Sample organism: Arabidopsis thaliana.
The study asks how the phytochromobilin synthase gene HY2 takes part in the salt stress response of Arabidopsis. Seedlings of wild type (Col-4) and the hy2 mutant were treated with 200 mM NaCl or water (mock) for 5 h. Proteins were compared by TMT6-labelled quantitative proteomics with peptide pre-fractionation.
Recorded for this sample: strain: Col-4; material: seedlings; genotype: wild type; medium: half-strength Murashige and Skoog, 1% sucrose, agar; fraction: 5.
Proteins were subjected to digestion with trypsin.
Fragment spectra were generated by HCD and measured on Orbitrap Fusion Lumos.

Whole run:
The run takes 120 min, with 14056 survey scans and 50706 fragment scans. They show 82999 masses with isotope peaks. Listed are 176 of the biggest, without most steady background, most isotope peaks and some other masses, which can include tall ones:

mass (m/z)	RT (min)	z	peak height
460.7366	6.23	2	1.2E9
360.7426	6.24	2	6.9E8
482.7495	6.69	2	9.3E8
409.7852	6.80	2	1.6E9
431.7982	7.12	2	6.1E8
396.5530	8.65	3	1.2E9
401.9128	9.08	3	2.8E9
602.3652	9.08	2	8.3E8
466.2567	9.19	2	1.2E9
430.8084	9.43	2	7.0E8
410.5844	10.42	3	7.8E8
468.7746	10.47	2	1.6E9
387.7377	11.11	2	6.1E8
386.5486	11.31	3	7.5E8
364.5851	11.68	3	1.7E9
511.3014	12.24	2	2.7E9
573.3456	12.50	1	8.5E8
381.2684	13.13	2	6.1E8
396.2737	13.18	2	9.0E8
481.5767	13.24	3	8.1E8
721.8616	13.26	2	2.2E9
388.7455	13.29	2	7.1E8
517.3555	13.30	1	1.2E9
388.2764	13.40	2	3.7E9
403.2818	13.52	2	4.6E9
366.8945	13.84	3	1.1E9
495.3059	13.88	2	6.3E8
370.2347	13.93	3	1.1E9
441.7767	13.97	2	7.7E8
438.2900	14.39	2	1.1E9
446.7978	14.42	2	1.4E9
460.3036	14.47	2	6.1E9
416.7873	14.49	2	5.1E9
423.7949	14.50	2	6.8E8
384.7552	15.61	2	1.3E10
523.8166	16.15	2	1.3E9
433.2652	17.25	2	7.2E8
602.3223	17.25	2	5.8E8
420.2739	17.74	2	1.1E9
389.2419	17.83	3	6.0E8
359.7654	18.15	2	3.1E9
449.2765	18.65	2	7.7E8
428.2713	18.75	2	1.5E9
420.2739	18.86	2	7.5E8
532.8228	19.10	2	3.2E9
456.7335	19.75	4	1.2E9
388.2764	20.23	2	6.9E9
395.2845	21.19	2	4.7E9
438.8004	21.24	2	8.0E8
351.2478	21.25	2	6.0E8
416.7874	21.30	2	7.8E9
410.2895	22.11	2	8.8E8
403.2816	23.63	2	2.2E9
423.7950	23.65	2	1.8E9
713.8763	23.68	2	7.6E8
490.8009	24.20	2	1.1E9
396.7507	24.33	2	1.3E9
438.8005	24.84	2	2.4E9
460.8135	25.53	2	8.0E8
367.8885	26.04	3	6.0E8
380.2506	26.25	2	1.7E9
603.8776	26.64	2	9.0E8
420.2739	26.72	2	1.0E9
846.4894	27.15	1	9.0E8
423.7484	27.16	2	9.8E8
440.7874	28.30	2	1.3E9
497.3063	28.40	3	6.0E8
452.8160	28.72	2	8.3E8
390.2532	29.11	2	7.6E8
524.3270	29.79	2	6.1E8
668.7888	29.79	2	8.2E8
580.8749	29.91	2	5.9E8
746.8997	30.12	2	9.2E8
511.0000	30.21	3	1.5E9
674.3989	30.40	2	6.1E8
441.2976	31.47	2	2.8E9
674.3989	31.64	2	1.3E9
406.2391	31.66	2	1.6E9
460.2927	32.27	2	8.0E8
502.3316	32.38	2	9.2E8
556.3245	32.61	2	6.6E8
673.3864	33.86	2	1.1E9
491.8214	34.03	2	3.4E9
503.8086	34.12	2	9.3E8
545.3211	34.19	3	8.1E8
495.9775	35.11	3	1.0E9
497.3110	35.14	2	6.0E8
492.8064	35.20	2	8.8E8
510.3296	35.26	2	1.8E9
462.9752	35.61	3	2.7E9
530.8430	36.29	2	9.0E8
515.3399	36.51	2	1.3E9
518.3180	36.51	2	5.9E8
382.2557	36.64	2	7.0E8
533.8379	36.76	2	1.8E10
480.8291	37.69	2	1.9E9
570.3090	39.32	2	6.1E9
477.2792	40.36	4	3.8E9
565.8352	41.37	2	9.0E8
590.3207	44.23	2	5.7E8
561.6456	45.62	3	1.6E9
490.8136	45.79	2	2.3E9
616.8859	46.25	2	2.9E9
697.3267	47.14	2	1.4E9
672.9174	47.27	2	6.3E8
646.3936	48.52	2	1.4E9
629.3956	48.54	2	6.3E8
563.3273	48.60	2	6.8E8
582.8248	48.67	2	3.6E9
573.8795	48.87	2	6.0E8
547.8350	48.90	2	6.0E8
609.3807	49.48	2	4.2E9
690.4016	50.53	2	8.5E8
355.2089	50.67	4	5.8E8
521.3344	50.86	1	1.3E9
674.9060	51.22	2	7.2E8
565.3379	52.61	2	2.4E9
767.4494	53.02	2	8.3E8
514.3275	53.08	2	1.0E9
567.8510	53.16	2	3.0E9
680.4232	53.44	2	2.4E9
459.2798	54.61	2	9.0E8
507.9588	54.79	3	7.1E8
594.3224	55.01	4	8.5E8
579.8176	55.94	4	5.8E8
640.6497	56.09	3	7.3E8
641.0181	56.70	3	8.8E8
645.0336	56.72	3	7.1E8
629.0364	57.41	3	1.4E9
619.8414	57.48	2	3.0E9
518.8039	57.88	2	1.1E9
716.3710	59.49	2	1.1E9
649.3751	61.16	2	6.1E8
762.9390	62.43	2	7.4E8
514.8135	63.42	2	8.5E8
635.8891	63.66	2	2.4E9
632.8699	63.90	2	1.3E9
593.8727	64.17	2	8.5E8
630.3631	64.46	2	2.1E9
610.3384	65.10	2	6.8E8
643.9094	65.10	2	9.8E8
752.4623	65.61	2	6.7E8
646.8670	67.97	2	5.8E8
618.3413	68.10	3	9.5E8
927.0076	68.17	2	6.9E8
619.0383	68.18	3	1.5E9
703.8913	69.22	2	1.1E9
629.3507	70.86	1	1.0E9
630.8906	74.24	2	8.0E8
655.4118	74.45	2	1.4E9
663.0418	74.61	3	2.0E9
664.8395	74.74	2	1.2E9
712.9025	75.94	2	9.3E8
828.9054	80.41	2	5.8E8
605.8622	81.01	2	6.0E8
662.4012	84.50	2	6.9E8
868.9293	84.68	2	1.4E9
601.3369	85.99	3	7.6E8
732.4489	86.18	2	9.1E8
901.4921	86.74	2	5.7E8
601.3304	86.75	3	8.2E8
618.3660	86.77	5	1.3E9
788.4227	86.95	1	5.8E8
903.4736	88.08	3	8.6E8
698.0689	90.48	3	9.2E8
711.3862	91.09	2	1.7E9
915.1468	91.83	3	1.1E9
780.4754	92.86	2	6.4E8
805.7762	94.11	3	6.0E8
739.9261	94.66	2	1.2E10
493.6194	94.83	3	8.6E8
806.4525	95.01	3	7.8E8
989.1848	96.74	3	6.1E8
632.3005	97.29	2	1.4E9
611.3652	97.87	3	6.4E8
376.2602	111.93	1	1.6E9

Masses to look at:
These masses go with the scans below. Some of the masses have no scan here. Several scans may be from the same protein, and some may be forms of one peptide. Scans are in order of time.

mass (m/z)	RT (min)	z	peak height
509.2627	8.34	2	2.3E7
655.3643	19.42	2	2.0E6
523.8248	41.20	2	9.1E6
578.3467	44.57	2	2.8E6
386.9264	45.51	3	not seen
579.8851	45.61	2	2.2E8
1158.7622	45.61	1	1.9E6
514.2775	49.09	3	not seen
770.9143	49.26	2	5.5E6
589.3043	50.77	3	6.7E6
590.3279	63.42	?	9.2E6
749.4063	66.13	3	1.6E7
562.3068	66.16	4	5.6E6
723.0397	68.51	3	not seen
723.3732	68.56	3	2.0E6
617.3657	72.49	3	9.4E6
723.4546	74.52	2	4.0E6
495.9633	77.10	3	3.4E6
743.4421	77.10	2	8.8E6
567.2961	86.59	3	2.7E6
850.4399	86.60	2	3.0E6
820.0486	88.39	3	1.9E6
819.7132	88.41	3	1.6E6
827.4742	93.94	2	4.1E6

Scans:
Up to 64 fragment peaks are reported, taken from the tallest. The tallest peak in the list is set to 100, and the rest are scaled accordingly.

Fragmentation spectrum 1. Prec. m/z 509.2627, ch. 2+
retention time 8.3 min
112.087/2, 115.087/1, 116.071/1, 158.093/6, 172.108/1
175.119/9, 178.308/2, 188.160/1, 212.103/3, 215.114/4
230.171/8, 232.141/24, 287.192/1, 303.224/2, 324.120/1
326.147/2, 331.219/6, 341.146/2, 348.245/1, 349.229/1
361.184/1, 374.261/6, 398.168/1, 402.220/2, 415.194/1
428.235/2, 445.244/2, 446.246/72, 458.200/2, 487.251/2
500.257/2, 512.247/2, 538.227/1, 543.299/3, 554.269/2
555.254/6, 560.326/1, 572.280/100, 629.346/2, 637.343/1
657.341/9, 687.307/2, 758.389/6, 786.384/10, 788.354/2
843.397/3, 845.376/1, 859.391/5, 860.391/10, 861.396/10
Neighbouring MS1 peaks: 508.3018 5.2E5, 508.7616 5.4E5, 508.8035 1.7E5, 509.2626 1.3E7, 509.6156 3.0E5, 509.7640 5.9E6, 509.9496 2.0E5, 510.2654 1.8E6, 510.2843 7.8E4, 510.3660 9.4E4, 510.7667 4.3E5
Leading candidate: [+229.1629]-TDPNEGR (prob. 99%)
Source protein: Aldose 1-epimerase (T23J7.130, Q9STT3)
Matched peaks:
572.280 y5
446.246 b2
232.141 y2
786.384 b5
175.119 y1
657.341 b4
230.171 intact tag
555.254 y5-NH3
158.093 y1-NH3
331.219 b1
758.389 a5
215.114 y2-NH3
212.103 internal PN
543.299 b3
341.146 internal PNE
458.200 y4-NH3
554.269 y5-H2O
112.087 immonium R-NH3
428.235 b2-H2O
303.224 a1
687.307 y6
629.346 a4
500.257 p-H2O²⁺
361.184 y3
398.168 internal PNEG

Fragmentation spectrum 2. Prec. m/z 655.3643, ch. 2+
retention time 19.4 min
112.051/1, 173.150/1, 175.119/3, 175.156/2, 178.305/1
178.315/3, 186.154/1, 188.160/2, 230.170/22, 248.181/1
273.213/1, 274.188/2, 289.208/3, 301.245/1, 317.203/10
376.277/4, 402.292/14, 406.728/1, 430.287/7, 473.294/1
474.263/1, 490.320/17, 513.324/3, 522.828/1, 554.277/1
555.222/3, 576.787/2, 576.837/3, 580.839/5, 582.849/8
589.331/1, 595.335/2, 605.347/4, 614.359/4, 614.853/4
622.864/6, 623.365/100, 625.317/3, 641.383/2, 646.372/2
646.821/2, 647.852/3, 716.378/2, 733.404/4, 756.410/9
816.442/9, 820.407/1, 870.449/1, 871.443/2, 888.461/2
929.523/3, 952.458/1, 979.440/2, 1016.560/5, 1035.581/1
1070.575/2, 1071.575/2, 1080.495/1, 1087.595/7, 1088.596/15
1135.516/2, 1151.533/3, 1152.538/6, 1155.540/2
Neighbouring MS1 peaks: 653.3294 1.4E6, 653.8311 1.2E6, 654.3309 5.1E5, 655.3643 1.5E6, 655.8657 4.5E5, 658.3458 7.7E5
Leading candidate: [+229.1629]-SIM[+15.9949]QDNK[+229.1629] (prob. 90%)
Source protein: 2Fe-2S ferredoxin-like superfamily protein (At4g32590, F4JUE0)
Matched peaks:
623.365 p-CH4SO²⁺
230.170 intact tag
490.320 y2
402.292 a2
317.203 b1
816.442 y5-CH4SO
756.410 b5-CH4SO
430.287 b2
376.277 y1
733.404 y4
605.347 y3
929.523 y6-CH4SO
289.208 a1
513.324 b3-CH4SO
716.378 y4-NH3
641.383 b4-CH4SO
870.449 b6-CH4SO
820.407 b5
473.294 y2-NH3

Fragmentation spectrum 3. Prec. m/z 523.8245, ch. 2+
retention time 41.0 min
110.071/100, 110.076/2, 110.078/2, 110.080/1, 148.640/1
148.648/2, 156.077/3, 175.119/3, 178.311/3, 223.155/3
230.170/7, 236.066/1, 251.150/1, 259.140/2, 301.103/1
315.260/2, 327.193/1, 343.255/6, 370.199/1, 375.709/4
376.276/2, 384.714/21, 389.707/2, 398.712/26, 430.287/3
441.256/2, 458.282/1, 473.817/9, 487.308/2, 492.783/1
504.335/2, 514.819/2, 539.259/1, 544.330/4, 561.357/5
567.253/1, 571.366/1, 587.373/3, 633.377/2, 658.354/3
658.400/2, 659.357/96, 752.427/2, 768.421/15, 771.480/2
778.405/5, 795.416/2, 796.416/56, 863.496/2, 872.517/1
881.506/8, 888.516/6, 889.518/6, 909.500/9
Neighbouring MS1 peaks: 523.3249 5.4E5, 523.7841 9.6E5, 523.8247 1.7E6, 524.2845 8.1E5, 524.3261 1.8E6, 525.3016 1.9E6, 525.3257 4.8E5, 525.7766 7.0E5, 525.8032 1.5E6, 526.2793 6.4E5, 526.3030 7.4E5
Leading candidate: unknown

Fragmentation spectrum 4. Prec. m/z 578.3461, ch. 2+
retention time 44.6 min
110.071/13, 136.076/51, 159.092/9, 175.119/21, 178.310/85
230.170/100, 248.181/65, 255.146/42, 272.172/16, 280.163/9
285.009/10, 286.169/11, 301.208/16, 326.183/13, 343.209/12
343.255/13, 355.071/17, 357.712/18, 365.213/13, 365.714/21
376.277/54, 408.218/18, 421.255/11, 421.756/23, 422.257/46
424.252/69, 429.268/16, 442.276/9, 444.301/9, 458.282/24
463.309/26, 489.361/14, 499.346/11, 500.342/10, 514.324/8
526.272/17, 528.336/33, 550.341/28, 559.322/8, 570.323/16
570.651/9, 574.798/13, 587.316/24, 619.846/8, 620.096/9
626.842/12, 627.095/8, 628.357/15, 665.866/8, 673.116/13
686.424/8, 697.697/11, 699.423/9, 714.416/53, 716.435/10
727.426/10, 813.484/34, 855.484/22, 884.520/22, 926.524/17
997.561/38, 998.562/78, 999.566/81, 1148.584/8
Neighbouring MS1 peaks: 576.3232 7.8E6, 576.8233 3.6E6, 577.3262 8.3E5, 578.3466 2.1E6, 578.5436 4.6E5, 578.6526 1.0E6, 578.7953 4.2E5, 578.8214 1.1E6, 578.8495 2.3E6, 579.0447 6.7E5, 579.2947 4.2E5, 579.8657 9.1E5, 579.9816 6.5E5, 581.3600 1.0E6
Leading candidate: [+229.1629]-AQVWVAPR (prob. 99%)
Source protein: hypothetical protein (AT9943_LOCUS9770, A0A7G2EEM9)
Matched peaks:
230.170 intact tag
714.416 b4
255.146 y2-NH3
813.484 b5
528.336 b3
855.484 y7
884.520 b6
175.119 y1
272.172 y2
429.268 b2
301.208 b1
628.357 y5
326.183 y3-NH3
343.209 y3
500.342 a3
727.426 y6
442.276 y4
159.092 immonium W
686.424 a4

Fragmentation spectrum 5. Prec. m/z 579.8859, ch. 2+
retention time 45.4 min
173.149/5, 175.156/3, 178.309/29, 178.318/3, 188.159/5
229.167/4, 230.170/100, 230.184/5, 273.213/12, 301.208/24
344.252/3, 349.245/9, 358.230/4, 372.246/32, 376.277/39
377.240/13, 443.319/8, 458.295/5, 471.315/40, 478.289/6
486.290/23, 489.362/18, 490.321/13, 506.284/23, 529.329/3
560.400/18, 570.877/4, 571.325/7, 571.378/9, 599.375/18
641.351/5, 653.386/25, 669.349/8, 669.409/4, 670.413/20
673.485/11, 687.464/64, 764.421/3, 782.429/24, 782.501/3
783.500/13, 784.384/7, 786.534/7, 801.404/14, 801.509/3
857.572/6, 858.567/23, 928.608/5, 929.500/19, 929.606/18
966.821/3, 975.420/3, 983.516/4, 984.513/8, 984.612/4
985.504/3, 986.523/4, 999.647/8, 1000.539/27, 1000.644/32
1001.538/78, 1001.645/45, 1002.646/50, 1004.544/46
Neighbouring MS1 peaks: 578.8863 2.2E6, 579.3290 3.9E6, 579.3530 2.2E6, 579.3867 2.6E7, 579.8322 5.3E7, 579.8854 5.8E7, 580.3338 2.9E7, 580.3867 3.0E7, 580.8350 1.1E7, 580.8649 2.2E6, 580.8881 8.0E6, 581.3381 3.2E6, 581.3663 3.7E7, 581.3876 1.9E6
Leading candidate: [+229.1629]-AGQLALK[+229.1629] (prob. 99%)
Source protein: Thiamine thiazole synthase, chloroplastic (THI1, Q38814)
Matched peaks:
230.170 intact tag
376.277 y1
653.386 b5-NH3
301.208 b1
486.290 b3
858.567 y6
670.413 b5
560.400 y3
599.375 b4
489.362 y2
783.500 b6
273.213 a1
673.485 y4
571.378 p-NH3²⁺
458.295 a3
570.877 p-H2O²⁺
358.230 b2
Looks chimeric with: [+229.1629]-AAVPTIK[+229.1629]/2 at m/z 579.39, with b2 372.246, b3 471.315, y4 687.464, b6 782.501, y5 786.534, y6 857.572

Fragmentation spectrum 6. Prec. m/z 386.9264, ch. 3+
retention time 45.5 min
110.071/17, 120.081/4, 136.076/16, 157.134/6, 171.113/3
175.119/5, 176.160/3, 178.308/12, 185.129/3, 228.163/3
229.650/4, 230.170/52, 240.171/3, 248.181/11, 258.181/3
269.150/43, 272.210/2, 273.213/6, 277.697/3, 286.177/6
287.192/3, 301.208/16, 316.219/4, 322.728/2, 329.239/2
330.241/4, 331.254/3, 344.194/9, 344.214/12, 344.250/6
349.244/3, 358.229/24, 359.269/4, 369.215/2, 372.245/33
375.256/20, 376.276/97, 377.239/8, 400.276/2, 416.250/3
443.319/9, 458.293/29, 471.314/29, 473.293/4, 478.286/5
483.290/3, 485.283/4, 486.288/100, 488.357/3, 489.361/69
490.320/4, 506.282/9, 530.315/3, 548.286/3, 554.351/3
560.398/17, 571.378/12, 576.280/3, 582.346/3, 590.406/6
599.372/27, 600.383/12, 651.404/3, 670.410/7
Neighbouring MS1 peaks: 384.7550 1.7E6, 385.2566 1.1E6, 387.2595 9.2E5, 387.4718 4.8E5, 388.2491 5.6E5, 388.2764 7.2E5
The same neutral mass as scan 5, at another charge and at about the same time. The peaks in common include scan 5's b1, b2, b3, b4, b5, y1, y2 and y3.
Leading candidate: [+229.1629]-AGQLALK[+229.1629] (prob. 98%)
Source protein: Thiamine thiazole synthase, chloroplastic (THI1, Q38814)
Matched peaks:
486.288 b3
376.276 y1
489.361 y2
230.170 intact tag
458.293 a3
599.372 b4
358.229 b2
560.398 y3
301.208 b1
571.378 a4
670.410 b5
157.134 internal LA-CO
273.213 a1
582.346 b4-NH3
185.129 internal LA

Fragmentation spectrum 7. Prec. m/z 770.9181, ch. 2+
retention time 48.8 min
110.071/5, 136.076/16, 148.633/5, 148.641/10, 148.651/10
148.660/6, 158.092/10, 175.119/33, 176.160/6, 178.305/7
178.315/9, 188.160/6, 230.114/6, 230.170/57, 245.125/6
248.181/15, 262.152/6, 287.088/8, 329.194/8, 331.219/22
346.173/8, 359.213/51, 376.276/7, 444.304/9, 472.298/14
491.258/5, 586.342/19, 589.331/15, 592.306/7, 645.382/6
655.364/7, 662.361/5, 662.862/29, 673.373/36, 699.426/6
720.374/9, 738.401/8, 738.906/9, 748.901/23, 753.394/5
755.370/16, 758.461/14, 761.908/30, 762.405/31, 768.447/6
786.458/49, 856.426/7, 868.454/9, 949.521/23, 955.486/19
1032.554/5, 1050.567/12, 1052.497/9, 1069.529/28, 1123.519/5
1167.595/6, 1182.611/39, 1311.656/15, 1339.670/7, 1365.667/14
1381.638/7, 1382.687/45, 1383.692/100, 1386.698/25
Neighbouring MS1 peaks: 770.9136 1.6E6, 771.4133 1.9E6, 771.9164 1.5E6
Leading candidate: [+229.1629]-ELNSIYTQTSR (prob. 90%)
Source protein: MAR-binding filament-like protein 1 (MFP1, Q9LW85)
Matched peaks:
230.170 intact tag
359.213 b1
786.458 b5
1182.611 y10
673.373 b4
175.119 y1
762.405 p-NH3²⁺
761.908 p-H2O²⁺
1069.529 y9
949.521 b6
331.219 a1
586.342 b3
955.486 y8
755.370 y6
136.076 immonium Y
472.298 b2
758.461 a5
1050.567 b7
158.092 y1-NH3
1052.497 y9-NH3
444.304 a2
868.454 y7
346.173 y3-NH3
592.306 y5
655.364 b4-H2O
645.382 a4
768.447 b5-H2O
230.114 internal TQ
262.152 y2
245.125 y2-NH3
1032.554 b7-H2O
491.258 y4

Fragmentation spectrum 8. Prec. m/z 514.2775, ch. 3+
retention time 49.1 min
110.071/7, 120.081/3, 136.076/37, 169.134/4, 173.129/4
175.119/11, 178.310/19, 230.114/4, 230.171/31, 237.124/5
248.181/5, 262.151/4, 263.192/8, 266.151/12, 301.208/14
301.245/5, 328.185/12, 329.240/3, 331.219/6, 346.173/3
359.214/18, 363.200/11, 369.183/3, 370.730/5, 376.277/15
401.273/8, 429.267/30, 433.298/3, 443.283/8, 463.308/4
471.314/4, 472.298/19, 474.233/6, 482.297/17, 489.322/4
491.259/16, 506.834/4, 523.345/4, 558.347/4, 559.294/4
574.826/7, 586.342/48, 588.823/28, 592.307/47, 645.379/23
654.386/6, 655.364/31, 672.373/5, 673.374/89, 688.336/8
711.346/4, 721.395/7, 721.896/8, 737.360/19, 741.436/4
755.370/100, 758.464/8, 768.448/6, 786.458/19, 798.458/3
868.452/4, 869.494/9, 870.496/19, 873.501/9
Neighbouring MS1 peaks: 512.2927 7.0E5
The same neutral mass as scan 7, in a different charge state and at about the same time. Shared peaks include that scan's b4, b5, y1, y2, y4, y5, y6 and y7.
Leading candidate: [+229.1629]-ELNSIYTQTSR (prob. 99%)
Source protein: MAR-binding filament-like protein 1 (MFP1, Q9LW85)
Matched peaks:
755.370 y6
673.374 b4
586.342 b3
592.307 y5
136.076 immonium Y
230.171 intact tag
655.364 b4-H2O
645.379 a4
786.458 b5
472.298 b2
737.360 y6-H2O
359.214 b1
491.259 y4
175.119 y1
363.200 y3
758.464 a5
768.448 b5-H2O
331.219 a1
474.233 y4-NH3
237.124 y4-H2O²⁺
558.347 a3
230.114 internal TQ
868.452 y7
262.151 y2
346.173 y3-NH3
369.183 y6-H2O²⁺

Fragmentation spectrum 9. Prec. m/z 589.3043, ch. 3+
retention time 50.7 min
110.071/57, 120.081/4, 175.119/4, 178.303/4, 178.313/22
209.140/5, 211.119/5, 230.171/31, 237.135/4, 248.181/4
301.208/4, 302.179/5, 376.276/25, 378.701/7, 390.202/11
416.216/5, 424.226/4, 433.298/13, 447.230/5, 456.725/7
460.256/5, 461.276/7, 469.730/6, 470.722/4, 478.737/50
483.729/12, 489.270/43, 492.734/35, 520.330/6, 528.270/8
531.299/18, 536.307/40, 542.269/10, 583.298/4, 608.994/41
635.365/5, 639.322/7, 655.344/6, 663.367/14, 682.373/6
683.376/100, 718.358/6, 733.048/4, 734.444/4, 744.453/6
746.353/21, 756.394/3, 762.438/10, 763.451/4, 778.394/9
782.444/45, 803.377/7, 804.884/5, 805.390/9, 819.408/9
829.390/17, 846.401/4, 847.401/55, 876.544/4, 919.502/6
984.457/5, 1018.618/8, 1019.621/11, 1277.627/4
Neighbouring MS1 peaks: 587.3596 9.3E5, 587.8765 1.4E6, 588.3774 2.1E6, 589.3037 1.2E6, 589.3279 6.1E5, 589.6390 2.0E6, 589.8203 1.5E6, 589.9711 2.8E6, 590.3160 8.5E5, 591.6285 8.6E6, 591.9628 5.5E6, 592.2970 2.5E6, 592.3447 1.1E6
Leading candidate: [+229.1629]-C[+57.0215]VPC[+57.0215]THVFC[+57.0215]K[+229.1629] (prob. 99%)
Source protein: Protein NCA1 (NCA1, Q9M2V1)
Matched peaks:
683.376 y3
110.071 immonium H
847.401 b5
782.444 y4
489.270 b2
536.307 y2
492.734 b6²⁺
230.171 intact tag
376.276 y1
746.353 b4
829.390 b5-H2O
483.729 b6-H2O²⁺
390.202 b1
542.269 b7²⁺
819.408 a5
461.276 a2
639.322 y8²⁺
718.358 a4
919.502 y5
460.256 y5²⁺
984.457 b6
209.140 internal HV-CO
237.135 internal HV
583.298 p-H2O³⁺
120.081 immonium F
1277.627 y8

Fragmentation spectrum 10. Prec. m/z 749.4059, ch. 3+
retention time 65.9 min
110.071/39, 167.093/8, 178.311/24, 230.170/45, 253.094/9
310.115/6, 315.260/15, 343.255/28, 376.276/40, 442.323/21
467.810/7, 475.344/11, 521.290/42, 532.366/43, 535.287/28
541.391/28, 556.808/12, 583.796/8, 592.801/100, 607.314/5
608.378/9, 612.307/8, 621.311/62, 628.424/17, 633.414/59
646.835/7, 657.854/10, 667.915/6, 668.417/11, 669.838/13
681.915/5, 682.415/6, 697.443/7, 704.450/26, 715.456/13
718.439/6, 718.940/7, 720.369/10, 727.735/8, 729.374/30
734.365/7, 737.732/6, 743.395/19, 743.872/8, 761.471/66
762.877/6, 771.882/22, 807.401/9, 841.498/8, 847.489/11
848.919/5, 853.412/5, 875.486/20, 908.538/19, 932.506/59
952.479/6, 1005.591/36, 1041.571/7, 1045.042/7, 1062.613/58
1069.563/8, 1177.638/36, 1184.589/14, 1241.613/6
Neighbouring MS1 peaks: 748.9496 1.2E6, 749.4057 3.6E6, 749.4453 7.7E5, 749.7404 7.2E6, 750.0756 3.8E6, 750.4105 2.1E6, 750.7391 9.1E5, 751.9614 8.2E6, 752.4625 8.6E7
Leading candidate: [+229.1629]-IVVSSC[+57.0215]GHDGPFGATGVK[+229.1629] (prob. 99%)
Source protein: Thiamine thiazole synthase, chloroplastic (THI1, Q38814)
Matched peaks:
592.801 b9²⁺
761.471 y6
621.311 b10²⁺
633.414 y4
932.506 b7
1062.613 y9
230.170 intact tag
532.366 y3
376.276 y1
110.071 immonium H
1177.638 y10
1005.591 y8
541.391 b3
535.287 b8²⁺
343.255 b1
704.450 y5
771.882 b13²⁺
442.323 b2
875.486 b6
743.395 p-H2O³⁺
908.538 y7
628.424 b4
315.260 a1
1184.589 b9
715.456 b5
669.838 b11²⁺
847.489 a6
475.344 y2
657.854 y11²⁺
253.094 internal HD
807.401 b14²⁺
1069.563 b8
612.307 b10-H2O²⁺
583.796 b9-H2O²⁺
697.443 b5-H2O
734.365 b12-H2O²⁺
1041.571 a8
1241.613 b10
952.479 y17²⁺
310.115 internal GHD
762.877 b13-H2O²⁺
848.919 b15-H2O²⁺
853.412 y15²⁺

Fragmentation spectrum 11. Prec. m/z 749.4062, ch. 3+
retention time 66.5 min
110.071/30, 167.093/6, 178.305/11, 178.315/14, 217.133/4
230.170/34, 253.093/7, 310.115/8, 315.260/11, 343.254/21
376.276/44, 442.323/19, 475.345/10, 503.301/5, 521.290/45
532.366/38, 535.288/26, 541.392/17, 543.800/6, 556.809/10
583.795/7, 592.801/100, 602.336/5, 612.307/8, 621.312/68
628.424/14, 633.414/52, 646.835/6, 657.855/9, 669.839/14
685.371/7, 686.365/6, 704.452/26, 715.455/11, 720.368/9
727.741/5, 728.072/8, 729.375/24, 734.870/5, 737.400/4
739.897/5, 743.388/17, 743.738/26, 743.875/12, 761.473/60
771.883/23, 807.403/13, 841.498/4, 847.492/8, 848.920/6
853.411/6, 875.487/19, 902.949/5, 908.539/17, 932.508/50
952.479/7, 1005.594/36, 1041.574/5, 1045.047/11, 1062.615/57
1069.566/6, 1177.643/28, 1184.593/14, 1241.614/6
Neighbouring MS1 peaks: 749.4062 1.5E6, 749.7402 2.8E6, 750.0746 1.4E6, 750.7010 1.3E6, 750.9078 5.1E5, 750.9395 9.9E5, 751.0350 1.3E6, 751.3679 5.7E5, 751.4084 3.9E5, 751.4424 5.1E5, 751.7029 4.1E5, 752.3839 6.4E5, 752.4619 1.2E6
Same precursor as scan 10. Shared peaks include scan 10's y6, y7, y8, y9, y10, y11²⁺, y15²⁺ and y17²⁺.
Leading candidate: [+229.1629]-IVVSSC[+57.0215]GHDGPFGATGVK[+229.1629] (prob. 99%)
Source protein: Thiamine thiazole synthase, chloroplastic (THI1, Q38814)
Matched peaks:
592.801 b9²⁺
621.312 b10²⁺
761.473 y6
1062.615 y9
633.414 y4
932.508 b7
376.276 y1
532.366 y3
1005.594 y8
230.170 intact tag
110.071 immonium H
1177.643 y10
535.288 b8²⁺
704.452 y5
743.738 p-NH3³⁺
771.883 b13²⁺
343.254 b1
875.487 b6
442.323 b2
541.392 b3
908.539 y7
669.839 b11²⁺
1184.593 b9
628.424 b4
807.403 b14²⁺
315.260 a1
715.455 b5
475.345 y2
657.855 y11²⁺
612.307 b10-H2O²⁺
310.115 internal GHD
847.492 a6
253.093 internal HD
583.795 b9-H2O²⁺
952.479 y17²⁺
1241.614 b10
686.365 y12²⁺
848.920 b15-H2O²⁺
853.411 y15²⁺
1069.566 b8
1041.574 a8
902.949 y16²⁺
503.301 y8²⁺

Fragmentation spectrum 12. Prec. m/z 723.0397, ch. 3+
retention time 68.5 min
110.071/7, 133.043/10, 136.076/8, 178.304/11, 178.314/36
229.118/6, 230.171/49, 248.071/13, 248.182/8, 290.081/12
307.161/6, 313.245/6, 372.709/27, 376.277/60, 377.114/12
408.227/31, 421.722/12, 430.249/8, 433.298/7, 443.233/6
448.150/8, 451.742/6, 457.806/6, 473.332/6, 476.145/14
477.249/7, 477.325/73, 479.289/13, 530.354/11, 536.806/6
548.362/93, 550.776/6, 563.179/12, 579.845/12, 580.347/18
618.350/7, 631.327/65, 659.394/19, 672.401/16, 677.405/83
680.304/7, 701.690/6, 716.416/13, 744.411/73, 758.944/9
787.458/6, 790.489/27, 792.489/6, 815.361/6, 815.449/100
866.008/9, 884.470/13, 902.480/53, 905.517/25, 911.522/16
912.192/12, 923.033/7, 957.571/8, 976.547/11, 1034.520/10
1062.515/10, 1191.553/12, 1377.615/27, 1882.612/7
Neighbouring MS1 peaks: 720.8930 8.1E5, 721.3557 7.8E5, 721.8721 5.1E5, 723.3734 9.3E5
Leading candidate: [+229.1629]-AESNLASC[+57.0215]EADLEATK[+229.1629] (prob. 99%)
Source protein: Filament-like plant protein 4 (FPP4, Q0WSY2)
Matched peaks:
815.449 b6
548.362 y3
677.405 y4
744.411 b5
477.325 y2
631.327 b4
376.277 y1
902.480 b7
230.171 intact tag
790.489 y5
1377.615 b11
905.517 y6
659.394 y4-H2O
476.145 internal C[+57.0215]EAD
884.470 b7-H2O
248.071 internal SC[+57.0215]
716.416 a5
1191.553 b9
290.081 internal C[+57.0215]E
377.114 internal SC[+57.0215]E
530.354 y3-H2O
976.547 y7
1062.515 b8
1034.520 a8
133.043 immonium C(cam)
448.150 internal ASC[+57.0215]E
430.249 b2
787.458 a6
229.118 internal DL

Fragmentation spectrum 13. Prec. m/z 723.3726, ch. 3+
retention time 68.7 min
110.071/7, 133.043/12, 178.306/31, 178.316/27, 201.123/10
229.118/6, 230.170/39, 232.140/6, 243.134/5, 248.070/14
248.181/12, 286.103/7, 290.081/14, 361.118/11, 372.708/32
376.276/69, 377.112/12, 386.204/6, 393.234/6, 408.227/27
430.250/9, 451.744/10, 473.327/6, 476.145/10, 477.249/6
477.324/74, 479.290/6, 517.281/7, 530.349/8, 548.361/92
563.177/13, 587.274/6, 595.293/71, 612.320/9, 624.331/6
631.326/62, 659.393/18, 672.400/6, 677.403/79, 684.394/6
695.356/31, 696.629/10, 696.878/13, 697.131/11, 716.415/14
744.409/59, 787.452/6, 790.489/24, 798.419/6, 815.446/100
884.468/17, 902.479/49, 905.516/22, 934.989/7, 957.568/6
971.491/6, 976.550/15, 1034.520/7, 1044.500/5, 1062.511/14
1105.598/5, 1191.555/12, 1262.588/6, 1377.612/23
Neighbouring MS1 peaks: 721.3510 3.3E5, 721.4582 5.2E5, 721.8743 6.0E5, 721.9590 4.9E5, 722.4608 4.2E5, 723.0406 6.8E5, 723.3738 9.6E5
Leading candidate: [+229.1629]-AESNLASC[+57.0215]EADLEATK[+229.1629] via the M+1 peak (prob. 99%)
Source protein: Filament-like plant protein 4 (FPP4, Q0WSY2)
Matched peaks:
815.446 b6
548.361 y3
677.403 y4
477.324 y2
376.276 y1
631.326 b4
744.409 b5
902.479 b7
230.170 intact tag
790.489 y5
1377.612 b11
905.516 y6
659.393 y4-H2O
884.468 b7-H2O
976.550 y7
248.070 internal SC[+57.0215]
290.081 internal C[+57.0215]E
716.415 a5
1062.511 b8
133.043 immonium C(cam)
1191.555 b9
377.112 internal SC[+57.0215]E
361.118 internal C[+57.0215]EA
476.145 internal C[+57.0215]EAD
201.123 internal DL-CO
430.250 b2
530.349 y3-H2O
517.281 b3
1034.520 a8
798.419 b6-NH3
1262.588 b10
386.204 internal SNLA
229.118 internal DL
787.452 a6
1044.500 b8-H2O
243.134 internal LE
1105.598 y8

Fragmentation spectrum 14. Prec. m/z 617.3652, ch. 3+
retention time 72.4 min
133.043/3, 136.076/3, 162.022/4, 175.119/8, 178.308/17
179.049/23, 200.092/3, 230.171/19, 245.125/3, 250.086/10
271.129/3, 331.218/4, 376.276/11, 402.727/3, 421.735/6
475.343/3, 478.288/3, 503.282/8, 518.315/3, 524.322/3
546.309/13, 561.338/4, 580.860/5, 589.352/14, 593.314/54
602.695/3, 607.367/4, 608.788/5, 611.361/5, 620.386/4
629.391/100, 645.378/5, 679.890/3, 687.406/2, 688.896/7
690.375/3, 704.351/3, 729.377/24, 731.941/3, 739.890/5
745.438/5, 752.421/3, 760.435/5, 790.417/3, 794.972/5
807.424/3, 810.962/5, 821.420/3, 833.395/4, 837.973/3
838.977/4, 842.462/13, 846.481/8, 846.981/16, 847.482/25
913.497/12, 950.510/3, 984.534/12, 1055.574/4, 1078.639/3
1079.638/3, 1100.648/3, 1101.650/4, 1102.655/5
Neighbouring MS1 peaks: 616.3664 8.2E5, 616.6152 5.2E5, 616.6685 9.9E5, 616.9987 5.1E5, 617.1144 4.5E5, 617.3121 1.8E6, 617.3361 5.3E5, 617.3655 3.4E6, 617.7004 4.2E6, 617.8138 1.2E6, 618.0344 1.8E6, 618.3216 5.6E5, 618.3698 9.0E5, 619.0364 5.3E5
Leading candidate: [+229.1629]-TFDPIK[+229.1629]ESIVSR (prob. 99%)
Source protein: Thiamine thiazole synthase, chloroplastic (THI1, Q38814)
Matched peaks:
629.391 y9²⁺
593.314 b3
230.171 intact tag
175.119 y1
688.896 b8²⁺
794.972 b10²⁺
745.438 b9²⁺
611.361 p-H2O³⁺
645.378 b7²⁺
580.860 b6²⁺
760.435 y11²⁺
620.386 y9-H2O²⁺
331.218 b1
561.338 y5
679.890 b8-H2O²⁺
245.125 y2-NH3
478.288 b2
524.322 y7²⁺

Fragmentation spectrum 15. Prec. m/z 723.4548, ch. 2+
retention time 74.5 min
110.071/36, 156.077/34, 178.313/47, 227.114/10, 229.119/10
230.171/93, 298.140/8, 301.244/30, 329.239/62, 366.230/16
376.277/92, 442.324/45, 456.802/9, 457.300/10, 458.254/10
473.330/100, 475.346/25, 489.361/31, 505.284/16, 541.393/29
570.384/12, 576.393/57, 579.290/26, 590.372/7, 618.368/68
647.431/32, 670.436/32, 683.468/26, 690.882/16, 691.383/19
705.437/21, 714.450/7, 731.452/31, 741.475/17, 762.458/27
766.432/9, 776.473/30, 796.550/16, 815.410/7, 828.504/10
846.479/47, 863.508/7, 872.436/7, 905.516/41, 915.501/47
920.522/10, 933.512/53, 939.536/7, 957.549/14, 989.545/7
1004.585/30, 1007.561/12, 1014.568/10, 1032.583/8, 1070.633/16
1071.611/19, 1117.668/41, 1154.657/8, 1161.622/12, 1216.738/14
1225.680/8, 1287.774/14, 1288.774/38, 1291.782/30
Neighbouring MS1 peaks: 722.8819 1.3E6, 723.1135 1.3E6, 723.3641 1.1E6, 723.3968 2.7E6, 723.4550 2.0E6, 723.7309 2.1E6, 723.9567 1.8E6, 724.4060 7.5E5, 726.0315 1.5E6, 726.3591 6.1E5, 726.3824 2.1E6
Leading candidate: [+229.1629]-VLVEASELK[+229.1629] (prob. 99%)
Source protein: Filament-like plant protein 4 (FPP4, Q0WSY2)
Matched peaks:
230.171 intact tag
376.277 y1
329.239 b1
442.324 b2
1117.668 y8
905.516 y6
670.436 b4
489.361 y2
301.244 a1
776.473 y5
1004.585 y7
541.393 b3
705.437 y4
741.475 b5
1070.633 b8
957.549 b7
828.504 b6
939.536 b7-H2O
714.450 p-H2O²⁺

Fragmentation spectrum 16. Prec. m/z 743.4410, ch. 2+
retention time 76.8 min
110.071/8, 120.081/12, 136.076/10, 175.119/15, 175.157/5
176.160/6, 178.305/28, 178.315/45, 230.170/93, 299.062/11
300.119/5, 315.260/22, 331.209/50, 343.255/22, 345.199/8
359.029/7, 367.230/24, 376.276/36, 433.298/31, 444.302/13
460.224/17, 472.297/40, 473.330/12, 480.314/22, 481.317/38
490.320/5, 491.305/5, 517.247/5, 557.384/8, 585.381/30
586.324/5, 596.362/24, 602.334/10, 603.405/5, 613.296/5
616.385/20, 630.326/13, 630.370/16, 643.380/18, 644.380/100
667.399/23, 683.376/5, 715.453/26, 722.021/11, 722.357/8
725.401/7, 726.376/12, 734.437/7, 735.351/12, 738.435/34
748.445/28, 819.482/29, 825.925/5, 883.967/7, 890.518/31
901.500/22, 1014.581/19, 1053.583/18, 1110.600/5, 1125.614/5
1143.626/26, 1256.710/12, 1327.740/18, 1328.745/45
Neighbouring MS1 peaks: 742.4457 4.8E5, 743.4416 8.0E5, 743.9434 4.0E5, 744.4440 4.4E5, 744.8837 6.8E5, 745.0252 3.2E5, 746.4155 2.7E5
Leading candidate: [+229.1629]-IELYAAYGK[+229.1629] (prob. 99%)
Source protein: 2Fe-2S ferredoxin-like superfamily protein (At4g32590, F4JUE0)
Matched peaks:
230.170 intact tag
472.297 b2
376.276 y1
738.435 y5
433.298 y2
890.518 b6
585.381 b3
819.482 b5
748.445 b4
1143.626 y8
596.362 y3
667.399 y4
343.255 b1
315.260 a1
901.500 y6
1014.581 y7
1053.583 b7
444.302 a2
136.076 immonium Y
557.384 a3
734.437 p-H2O²⁺
1110.600 b8
1125.614 y8-H2O

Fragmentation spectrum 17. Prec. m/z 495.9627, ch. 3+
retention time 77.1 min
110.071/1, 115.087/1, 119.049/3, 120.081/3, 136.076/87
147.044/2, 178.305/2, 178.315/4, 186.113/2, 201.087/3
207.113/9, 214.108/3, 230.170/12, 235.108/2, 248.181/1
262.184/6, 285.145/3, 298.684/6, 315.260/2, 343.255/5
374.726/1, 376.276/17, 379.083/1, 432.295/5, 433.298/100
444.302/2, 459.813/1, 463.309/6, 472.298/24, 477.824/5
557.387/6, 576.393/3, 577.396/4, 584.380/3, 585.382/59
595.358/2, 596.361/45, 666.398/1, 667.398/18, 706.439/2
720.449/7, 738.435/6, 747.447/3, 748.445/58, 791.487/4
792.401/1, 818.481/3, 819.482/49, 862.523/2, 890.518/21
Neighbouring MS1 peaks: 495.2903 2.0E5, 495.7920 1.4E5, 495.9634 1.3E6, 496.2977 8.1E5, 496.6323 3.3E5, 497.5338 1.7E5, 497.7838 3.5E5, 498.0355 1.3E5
Same neutral mass as scan 16, in a different charge state and at about the same time. Shared peaks include scan 16's b4, b5, b6, y1, y2, y3, y4 and y5.
Leading candidate: [+229.1629]-IELYAAYGK[+229.1629] (prob. 99%)
Source protein: 2Fe-2S ferredoxin-like superfamily protein (At4g32590, F4JUE0)
Matched peaks:
433.298 y2
136.076 immonium Y
585.382 b3
748.445 b4
819.482 b5
596.361 y3
472.298 b2
890.518 b6
667.398 y4
376.276 y1
230.170 intact tag
207.113 internal YA-CO
720.449 a4
298.684 y3²⁺
738.435 y5
557.387 a3
343.255 b1
791.487 a5
235.108 internal YA
315.260 a1
444.302 a2
862.523 a6

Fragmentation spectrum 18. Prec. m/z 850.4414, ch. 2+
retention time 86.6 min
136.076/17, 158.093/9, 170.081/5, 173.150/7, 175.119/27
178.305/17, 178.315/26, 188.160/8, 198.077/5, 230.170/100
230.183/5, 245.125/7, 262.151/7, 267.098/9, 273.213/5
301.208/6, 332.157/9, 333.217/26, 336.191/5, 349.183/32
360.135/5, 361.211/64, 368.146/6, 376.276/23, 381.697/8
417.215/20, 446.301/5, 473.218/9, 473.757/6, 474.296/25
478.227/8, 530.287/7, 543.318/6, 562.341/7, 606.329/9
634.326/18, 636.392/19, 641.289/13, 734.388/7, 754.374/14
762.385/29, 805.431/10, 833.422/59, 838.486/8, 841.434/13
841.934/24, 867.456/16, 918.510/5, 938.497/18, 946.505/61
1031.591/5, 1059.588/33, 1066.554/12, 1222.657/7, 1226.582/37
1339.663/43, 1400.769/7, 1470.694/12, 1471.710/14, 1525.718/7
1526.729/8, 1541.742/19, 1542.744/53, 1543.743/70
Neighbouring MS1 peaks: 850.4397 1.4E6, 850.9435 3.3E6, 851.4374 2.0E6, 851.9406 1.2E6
Leading candidate: [+229.1629]-MLC[+57.0215]QALLYESSR (prob. 99%)
Source protein: Protein NCA1 (NCA1, Q9M2V1)
Matched peaks:
230.170 intact tag
361.211 b1
946.505 b6
833.422 b5
1339.663 y11
1226.582 y10
1059.588 b7
349.183 y3
762.385 b4
175.119 y1
333.217 a1
474.296 b2
841.934 p-NH3²⁺
634.326 b3
938.497 y8
136.076 immonium Y
867.456 y7
754.374 y6
641.289 y5
841.434 p-H2O²⁺
1066.554 y9
805.431 a5
332.157 y3-NH3
158.093 y1-NH3
606.329 a3
473.218 internal LC[+57.0215]QA
478.227 y4
734.388 a4
262.151 y2
1222.657 b8
245.125 y2-NH3
1031.591 a7
360.135 internal C[+57.0215]QA
446.301 a2
918.510 a6

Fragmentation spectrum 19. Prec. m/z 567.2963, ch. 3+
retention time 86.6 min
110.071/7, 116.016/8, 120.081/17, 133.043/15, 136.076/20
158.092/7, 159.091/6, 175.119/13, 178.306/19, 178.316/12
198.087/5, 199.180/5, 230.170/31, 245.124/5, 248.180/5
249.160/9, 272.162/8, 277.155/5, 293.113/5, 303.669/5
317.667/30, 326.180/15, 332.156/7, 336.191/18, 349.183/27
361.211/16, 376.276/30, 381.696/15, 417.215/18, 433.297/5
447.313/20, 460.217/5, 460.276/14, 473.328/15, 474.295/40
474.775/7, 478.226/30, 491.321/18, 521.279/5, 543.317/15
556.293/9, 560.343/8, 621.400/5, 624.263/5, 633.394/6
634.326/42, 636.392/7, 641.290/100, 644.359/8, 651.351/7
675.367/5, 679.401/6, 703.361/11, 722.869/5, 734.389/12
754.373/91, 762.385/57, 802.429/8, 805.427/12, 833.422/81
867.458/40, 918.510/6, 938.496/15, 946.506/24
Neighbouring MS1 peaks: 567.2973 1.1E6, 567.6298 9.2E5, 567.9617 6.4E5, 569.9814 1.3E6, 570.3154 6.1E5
The same neutral mass as scan 18, in a different charge state and at about the same time. The peaks in common include that scan's b6, y1, y3, y4, y5, y6, y7 and y8.
Leading candidate: [+229.1629]-MLC[+57.0215]QALLYESSR (prob. 99%)
Source protein: Protein NCA1 (NCA1, Q9M2V1)
Matched peaks:
641.290 y5
754.373 y6
833.422 b5
762.385 b4
634.326 b3
867.458 y7
474.295 b2
230.170 intact tag
478.226 y4
349.183 y3
946.506 b6
136.076 immonium Y
361.211 b1
938.496 y8
133.043 immonium C(cam)
175.119 y1
805.427 a5
734.389 a4
249.160 internal LY-CO
332.156 y3-NH3
158.092 y1-NH3
918.510 a6
277.155 internal LY
293.113 internal YE
460.217 y4-H2O
624.263 y5-NH3
245.124 y2-NH3

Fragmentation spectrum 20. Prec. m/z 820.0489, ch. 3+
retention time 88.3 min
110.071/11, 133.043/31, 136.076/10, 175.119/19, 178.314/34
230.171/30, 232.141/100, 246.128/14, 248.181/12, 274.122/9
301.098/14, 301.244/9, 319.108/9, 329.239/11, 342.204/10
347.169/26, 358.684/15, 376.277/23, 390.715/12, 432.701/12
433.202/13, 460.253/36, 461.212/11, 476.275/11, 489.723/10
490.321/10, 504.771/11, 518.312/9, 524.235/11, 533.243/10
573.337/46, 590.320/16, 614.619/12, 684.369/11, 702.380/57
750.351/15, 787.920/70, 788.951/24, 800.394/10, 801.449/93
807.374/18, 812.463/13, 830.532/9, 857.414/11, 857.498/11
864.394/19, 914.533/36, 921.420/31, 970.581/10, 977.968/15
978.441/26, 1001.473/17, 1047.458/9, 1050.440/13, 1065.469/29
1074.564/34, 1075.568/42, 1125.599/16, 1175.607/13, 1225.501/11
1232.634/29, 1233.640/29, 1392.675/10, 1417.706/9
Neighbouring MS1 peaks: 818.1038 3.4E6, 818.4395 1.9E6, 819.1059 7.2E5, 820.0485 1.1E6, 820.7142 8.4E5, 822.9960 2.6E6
Leading candidate: [+229.1629]-VM[+15.9949]NC[+57.0215]GGGGSC[+57.0215]GTC[+57.0215]IVEILDGR via the M+1 peak (prob. 99%)
Source protein: 2Fe-2S ferredoxin-like superfamily protein (At4g32590, F4JUE0)
Matched peaks:
232.141 y2
801.449 y7
702.380 y6
573.337 y5
1075.568 y9 M+1
914.533 y8
460.253 y4
1074.564 y9
921.420 b7
133.043 immonium C(cam)
230.171 intact tag
1233.640 y11 M+1
1065.469 b9
1232.634 y11
978.441 b8
347.169 y3
864.394 b6
175.119 y1
807.374 b5
1001.473 b9-CH4SO
590.320 b3
750.351 b4
301.098 internal C[+57.0215]GT-H2O
246.128 internal C[+57.0215]I-CO
1175.607 y10
1225.501 b10
329.239 b1
857.414 b7-CH4SO
476.275 b2
684.369 y6-H2O
800.394 b6-CH4SO
342.204 internal IVE
1392.675 y12
274.122 internal C[+57.0215]I
319.108 internal C[+57.0215]GT
301.244 a1
1047.458 b9-H2O

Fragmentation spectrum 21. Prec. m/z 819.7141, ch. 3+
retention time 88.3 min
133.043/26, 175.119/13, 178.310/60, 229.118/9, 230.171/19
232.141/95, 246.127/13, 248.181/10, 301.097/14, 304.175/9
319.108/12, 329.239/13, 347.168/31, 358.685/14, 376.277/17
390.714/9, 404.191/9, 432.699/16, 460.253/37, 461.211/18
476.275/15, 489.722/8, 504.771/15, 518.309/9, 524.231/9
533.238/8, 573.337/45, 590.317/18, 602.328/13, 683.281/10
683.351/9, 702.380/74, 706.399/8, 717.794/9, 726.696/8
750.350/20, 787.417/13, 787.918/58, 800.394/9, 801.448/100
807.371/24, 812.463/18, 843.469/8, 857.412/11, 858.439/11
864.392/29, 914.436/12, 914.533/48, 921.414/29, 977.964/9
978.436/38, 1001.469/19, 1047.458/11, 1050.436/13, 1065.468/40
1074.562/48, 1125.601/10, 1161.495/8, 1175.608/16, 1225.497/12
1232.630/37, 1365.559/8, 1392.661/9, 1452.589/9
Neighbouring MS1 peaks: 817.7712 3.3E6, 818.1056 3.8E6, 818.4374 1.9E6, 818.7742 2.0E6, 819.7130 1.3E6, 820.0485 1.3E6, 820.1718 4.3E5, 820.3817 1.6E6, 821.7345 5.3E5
Leading candidate: [+229.1629]-VM[+15.9949]NC[+57.0215]GGGGSC[+57.0215]GTC[+57.0215]IVEILDGR (prob. 99%)
Source protein: 2Fe-2S ferredoxin-like superfamily protein (At4g32590, F4JUE0)
Matched peaks:
801.448 y7
232.141 y2
702.380 y6
1074.562 y9
914.533 y8
573.337 y5
1065.468 b9
978.436 b8
1232.630 y11
460.253 y4
347.168 y3
921.414 b7
864.392 b6
133.043 immonium C(cam)
807.371 b5
750.350 b4
1001.469 b9-CH4SO
230.171 intact tag
590.317 b3
1175.608 y10
476.275 b2
301.097 internal C[+57.0215]GT-H2O
175.119 y1
329.239 b1
319.108 internal C[+57.0215]GT
1225.497 b10
914.436 b8-CH4SO
857.412 b7-CH4SO
1047.458 b9-H2O
229.118 internal VE
1392.661 y12
800.394 b6-CH4SO
1365.559 b12-H2O
1161.495 b10-CH4SO

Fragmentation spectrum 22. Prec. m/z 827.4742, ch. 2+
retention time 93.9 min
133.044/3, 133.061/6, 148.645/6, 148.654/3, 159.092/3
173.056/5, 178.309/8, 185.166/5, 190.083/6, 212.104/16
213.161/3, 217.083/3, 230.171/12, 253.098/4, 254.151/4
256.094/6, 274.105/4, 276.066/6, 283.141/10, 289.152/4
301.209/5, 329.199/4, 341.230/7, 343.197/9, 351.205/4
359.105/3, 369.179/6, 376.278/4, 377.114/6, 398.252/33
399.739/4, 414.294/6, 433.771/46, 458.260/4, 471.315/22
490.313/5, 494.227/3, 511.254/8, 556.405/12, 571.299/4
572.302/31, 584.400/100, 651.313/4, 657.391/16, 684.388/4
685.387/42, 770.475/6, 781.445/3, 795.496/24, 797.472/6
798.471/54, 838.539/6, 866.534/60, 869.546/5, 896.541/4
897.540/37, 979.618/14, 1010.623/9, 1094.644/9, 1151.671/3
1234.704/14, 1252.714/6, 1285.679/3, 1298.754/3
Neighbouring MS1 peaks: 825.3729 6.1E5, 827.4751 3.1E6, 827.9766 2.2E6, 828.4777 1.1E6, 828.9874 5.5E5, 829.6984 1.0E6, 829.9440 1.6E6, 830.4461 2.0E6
Leading candidate: [+229.1629]-ALGLPNAIDGTLVGN (prob. 99%)
Source protein: Thiamine thiazole synthase, chloroplastic (THI1, Q38814)
Matched peaks:
584.400 b4
866.534 b7
795.496 b6
471.315 b3
1234.704 b11-H2O
979.618 b8
230.171 intact tag
556.405 a4
283.141 internal PNA
1094.644 b9
511.254 internal PNAID
256.094 internal DGT-H2O
838.539 a7
414.294 b2
133.061 y1
1252.714 b11
190.083 y2
301.209 b1
173.056 y2-NH3
289.152 y3
274.105 internal DGT
1151.671 b10

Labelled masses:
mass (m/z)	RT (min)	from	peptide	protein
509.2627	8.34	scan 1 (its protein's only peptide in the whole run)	[+229.1629]-TDPNEGR	T23J7.130 (rests on one peptide)
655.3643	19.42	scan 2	[+229.1629]-SIM[+15.9949]QDNK[+229.1629]	2Fe-2S ferredoxin-like superfamily protein (F4JUE0)
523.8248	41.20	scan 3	unassigned	-
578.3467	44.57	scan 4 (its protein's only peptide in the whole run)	[+229.1629]-AQVWVAPR	hypothetical protein (A0A7G2EEM9) (rests on one peptide)
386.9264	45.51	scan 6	[+229.1629]-AGQLALK[+229.1629]	THI1
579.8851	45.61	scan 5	[+229.1629]-AGQLALK[+229.1629]	THI1
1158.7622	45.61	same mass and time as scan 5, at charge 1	[+229.1629]-AGQLALK[+229.1629]	THI1
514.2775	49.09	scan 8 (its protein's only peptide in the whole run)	[+229.1629]-ELNSIYTQTSR	MFP1 (rests on one peptide)
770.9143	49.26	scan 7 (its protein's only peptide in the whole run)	[+229.1629]-ELNSIYTQTSR	MFP1 (rests on one peptide)
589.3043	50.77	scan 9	[+229.1629]-C[+57.0215]VPC[+57.0215]THVFC[+57.0215]K[+229.1629]	NCA1
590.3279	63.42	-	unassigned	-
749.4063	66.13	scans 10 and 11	[+229.1629]-IVVSSC[+57.0215]GHDGPFGATGVK[+229.1629]	THI1
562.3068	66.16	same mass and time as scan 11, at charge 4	[+229.1629]-IVVSSC[+57.0215]GHDGPFGATGVK[+229.1629]	THI1
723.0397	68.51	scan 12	[+229.1629]-AESNLASC[+57.0215]EADLEATK[+229.1629]	FPP4
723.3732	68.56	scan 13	[+229.1629]-AESNLASC[+57.0215]EADLEATK[+229.1629] via the M+1 peak	FPP4
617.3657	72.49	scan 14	[+229.1629]-TFDPIK[+229.1629]ESIVSR	THI1
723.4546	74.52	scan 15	[+229.1629]-VLVEASELK[+229.1629]	FPP4
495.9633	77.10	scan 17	[+229.1629]-IELYAAYGK[+229.1629]	2Fe-2S ferredoxin-like superfamily protein (F4JUE0)
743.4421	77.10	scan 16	[+229.1629]-IELYAAYGK[+229.1629]	2Fe-2S ferredoxin-like superfamily protein (F4JUE0)
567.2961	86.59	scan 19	[+229.1629]-MLC[+57.0215]QALLYESSR	NCA1
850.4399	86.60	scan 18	[+229.1629]-MLC[+57.0215]QALLYESSR	NCA1
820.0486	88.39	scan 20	[+229.1629]-VM[+15.9949]NC[+57.0215]GGGGSC[+57.0215]GTC[+57.0215]IVEILDGR via the M+1 peak	2Fe-2S ferredoxin-like superfamily protein (F4JUE0)
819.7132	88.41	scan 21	[+229.1629]-VM[+15.9949]NC[+57.0215]GGGGSC[+57.0215]GTC[+57.0215]IVEILDGR	2Fe-2S ferredoxin-like superfamily protein (F4JUE0)
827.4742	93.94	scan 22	[+229.1629]-ALGLPNAIDGTLVGN	THI1

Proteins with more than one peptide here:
- Scans 2, 16, 17, 20 and 21: 3 peptides of 2Fe-2S ferredoxin-like superfamily protein (At4g32590, F4JUE0). These scans cover residues 89-125 of its 180 residues.
- Scans 5, 6, 10, 11, 14 and 22: 4 peptides of Thiamine thiazole synthase, chloroplastic (THI1, Q38814). These scans cover residues 57-68, 226-243 and 310-331 of its 349 residues.
- Scans 9, 18 and 19: 2 peptides of Protein NCA1 (NCA1, Q9M2V1). These scans cover residues 109-130 of its 405 residues.
- Scans 12, 13 and 15: 2 peptides of Filament-like plant protein 4 (FPP4, Q0WSY2). These scans cover residues 648-656 and 741-756 of its 982 residues.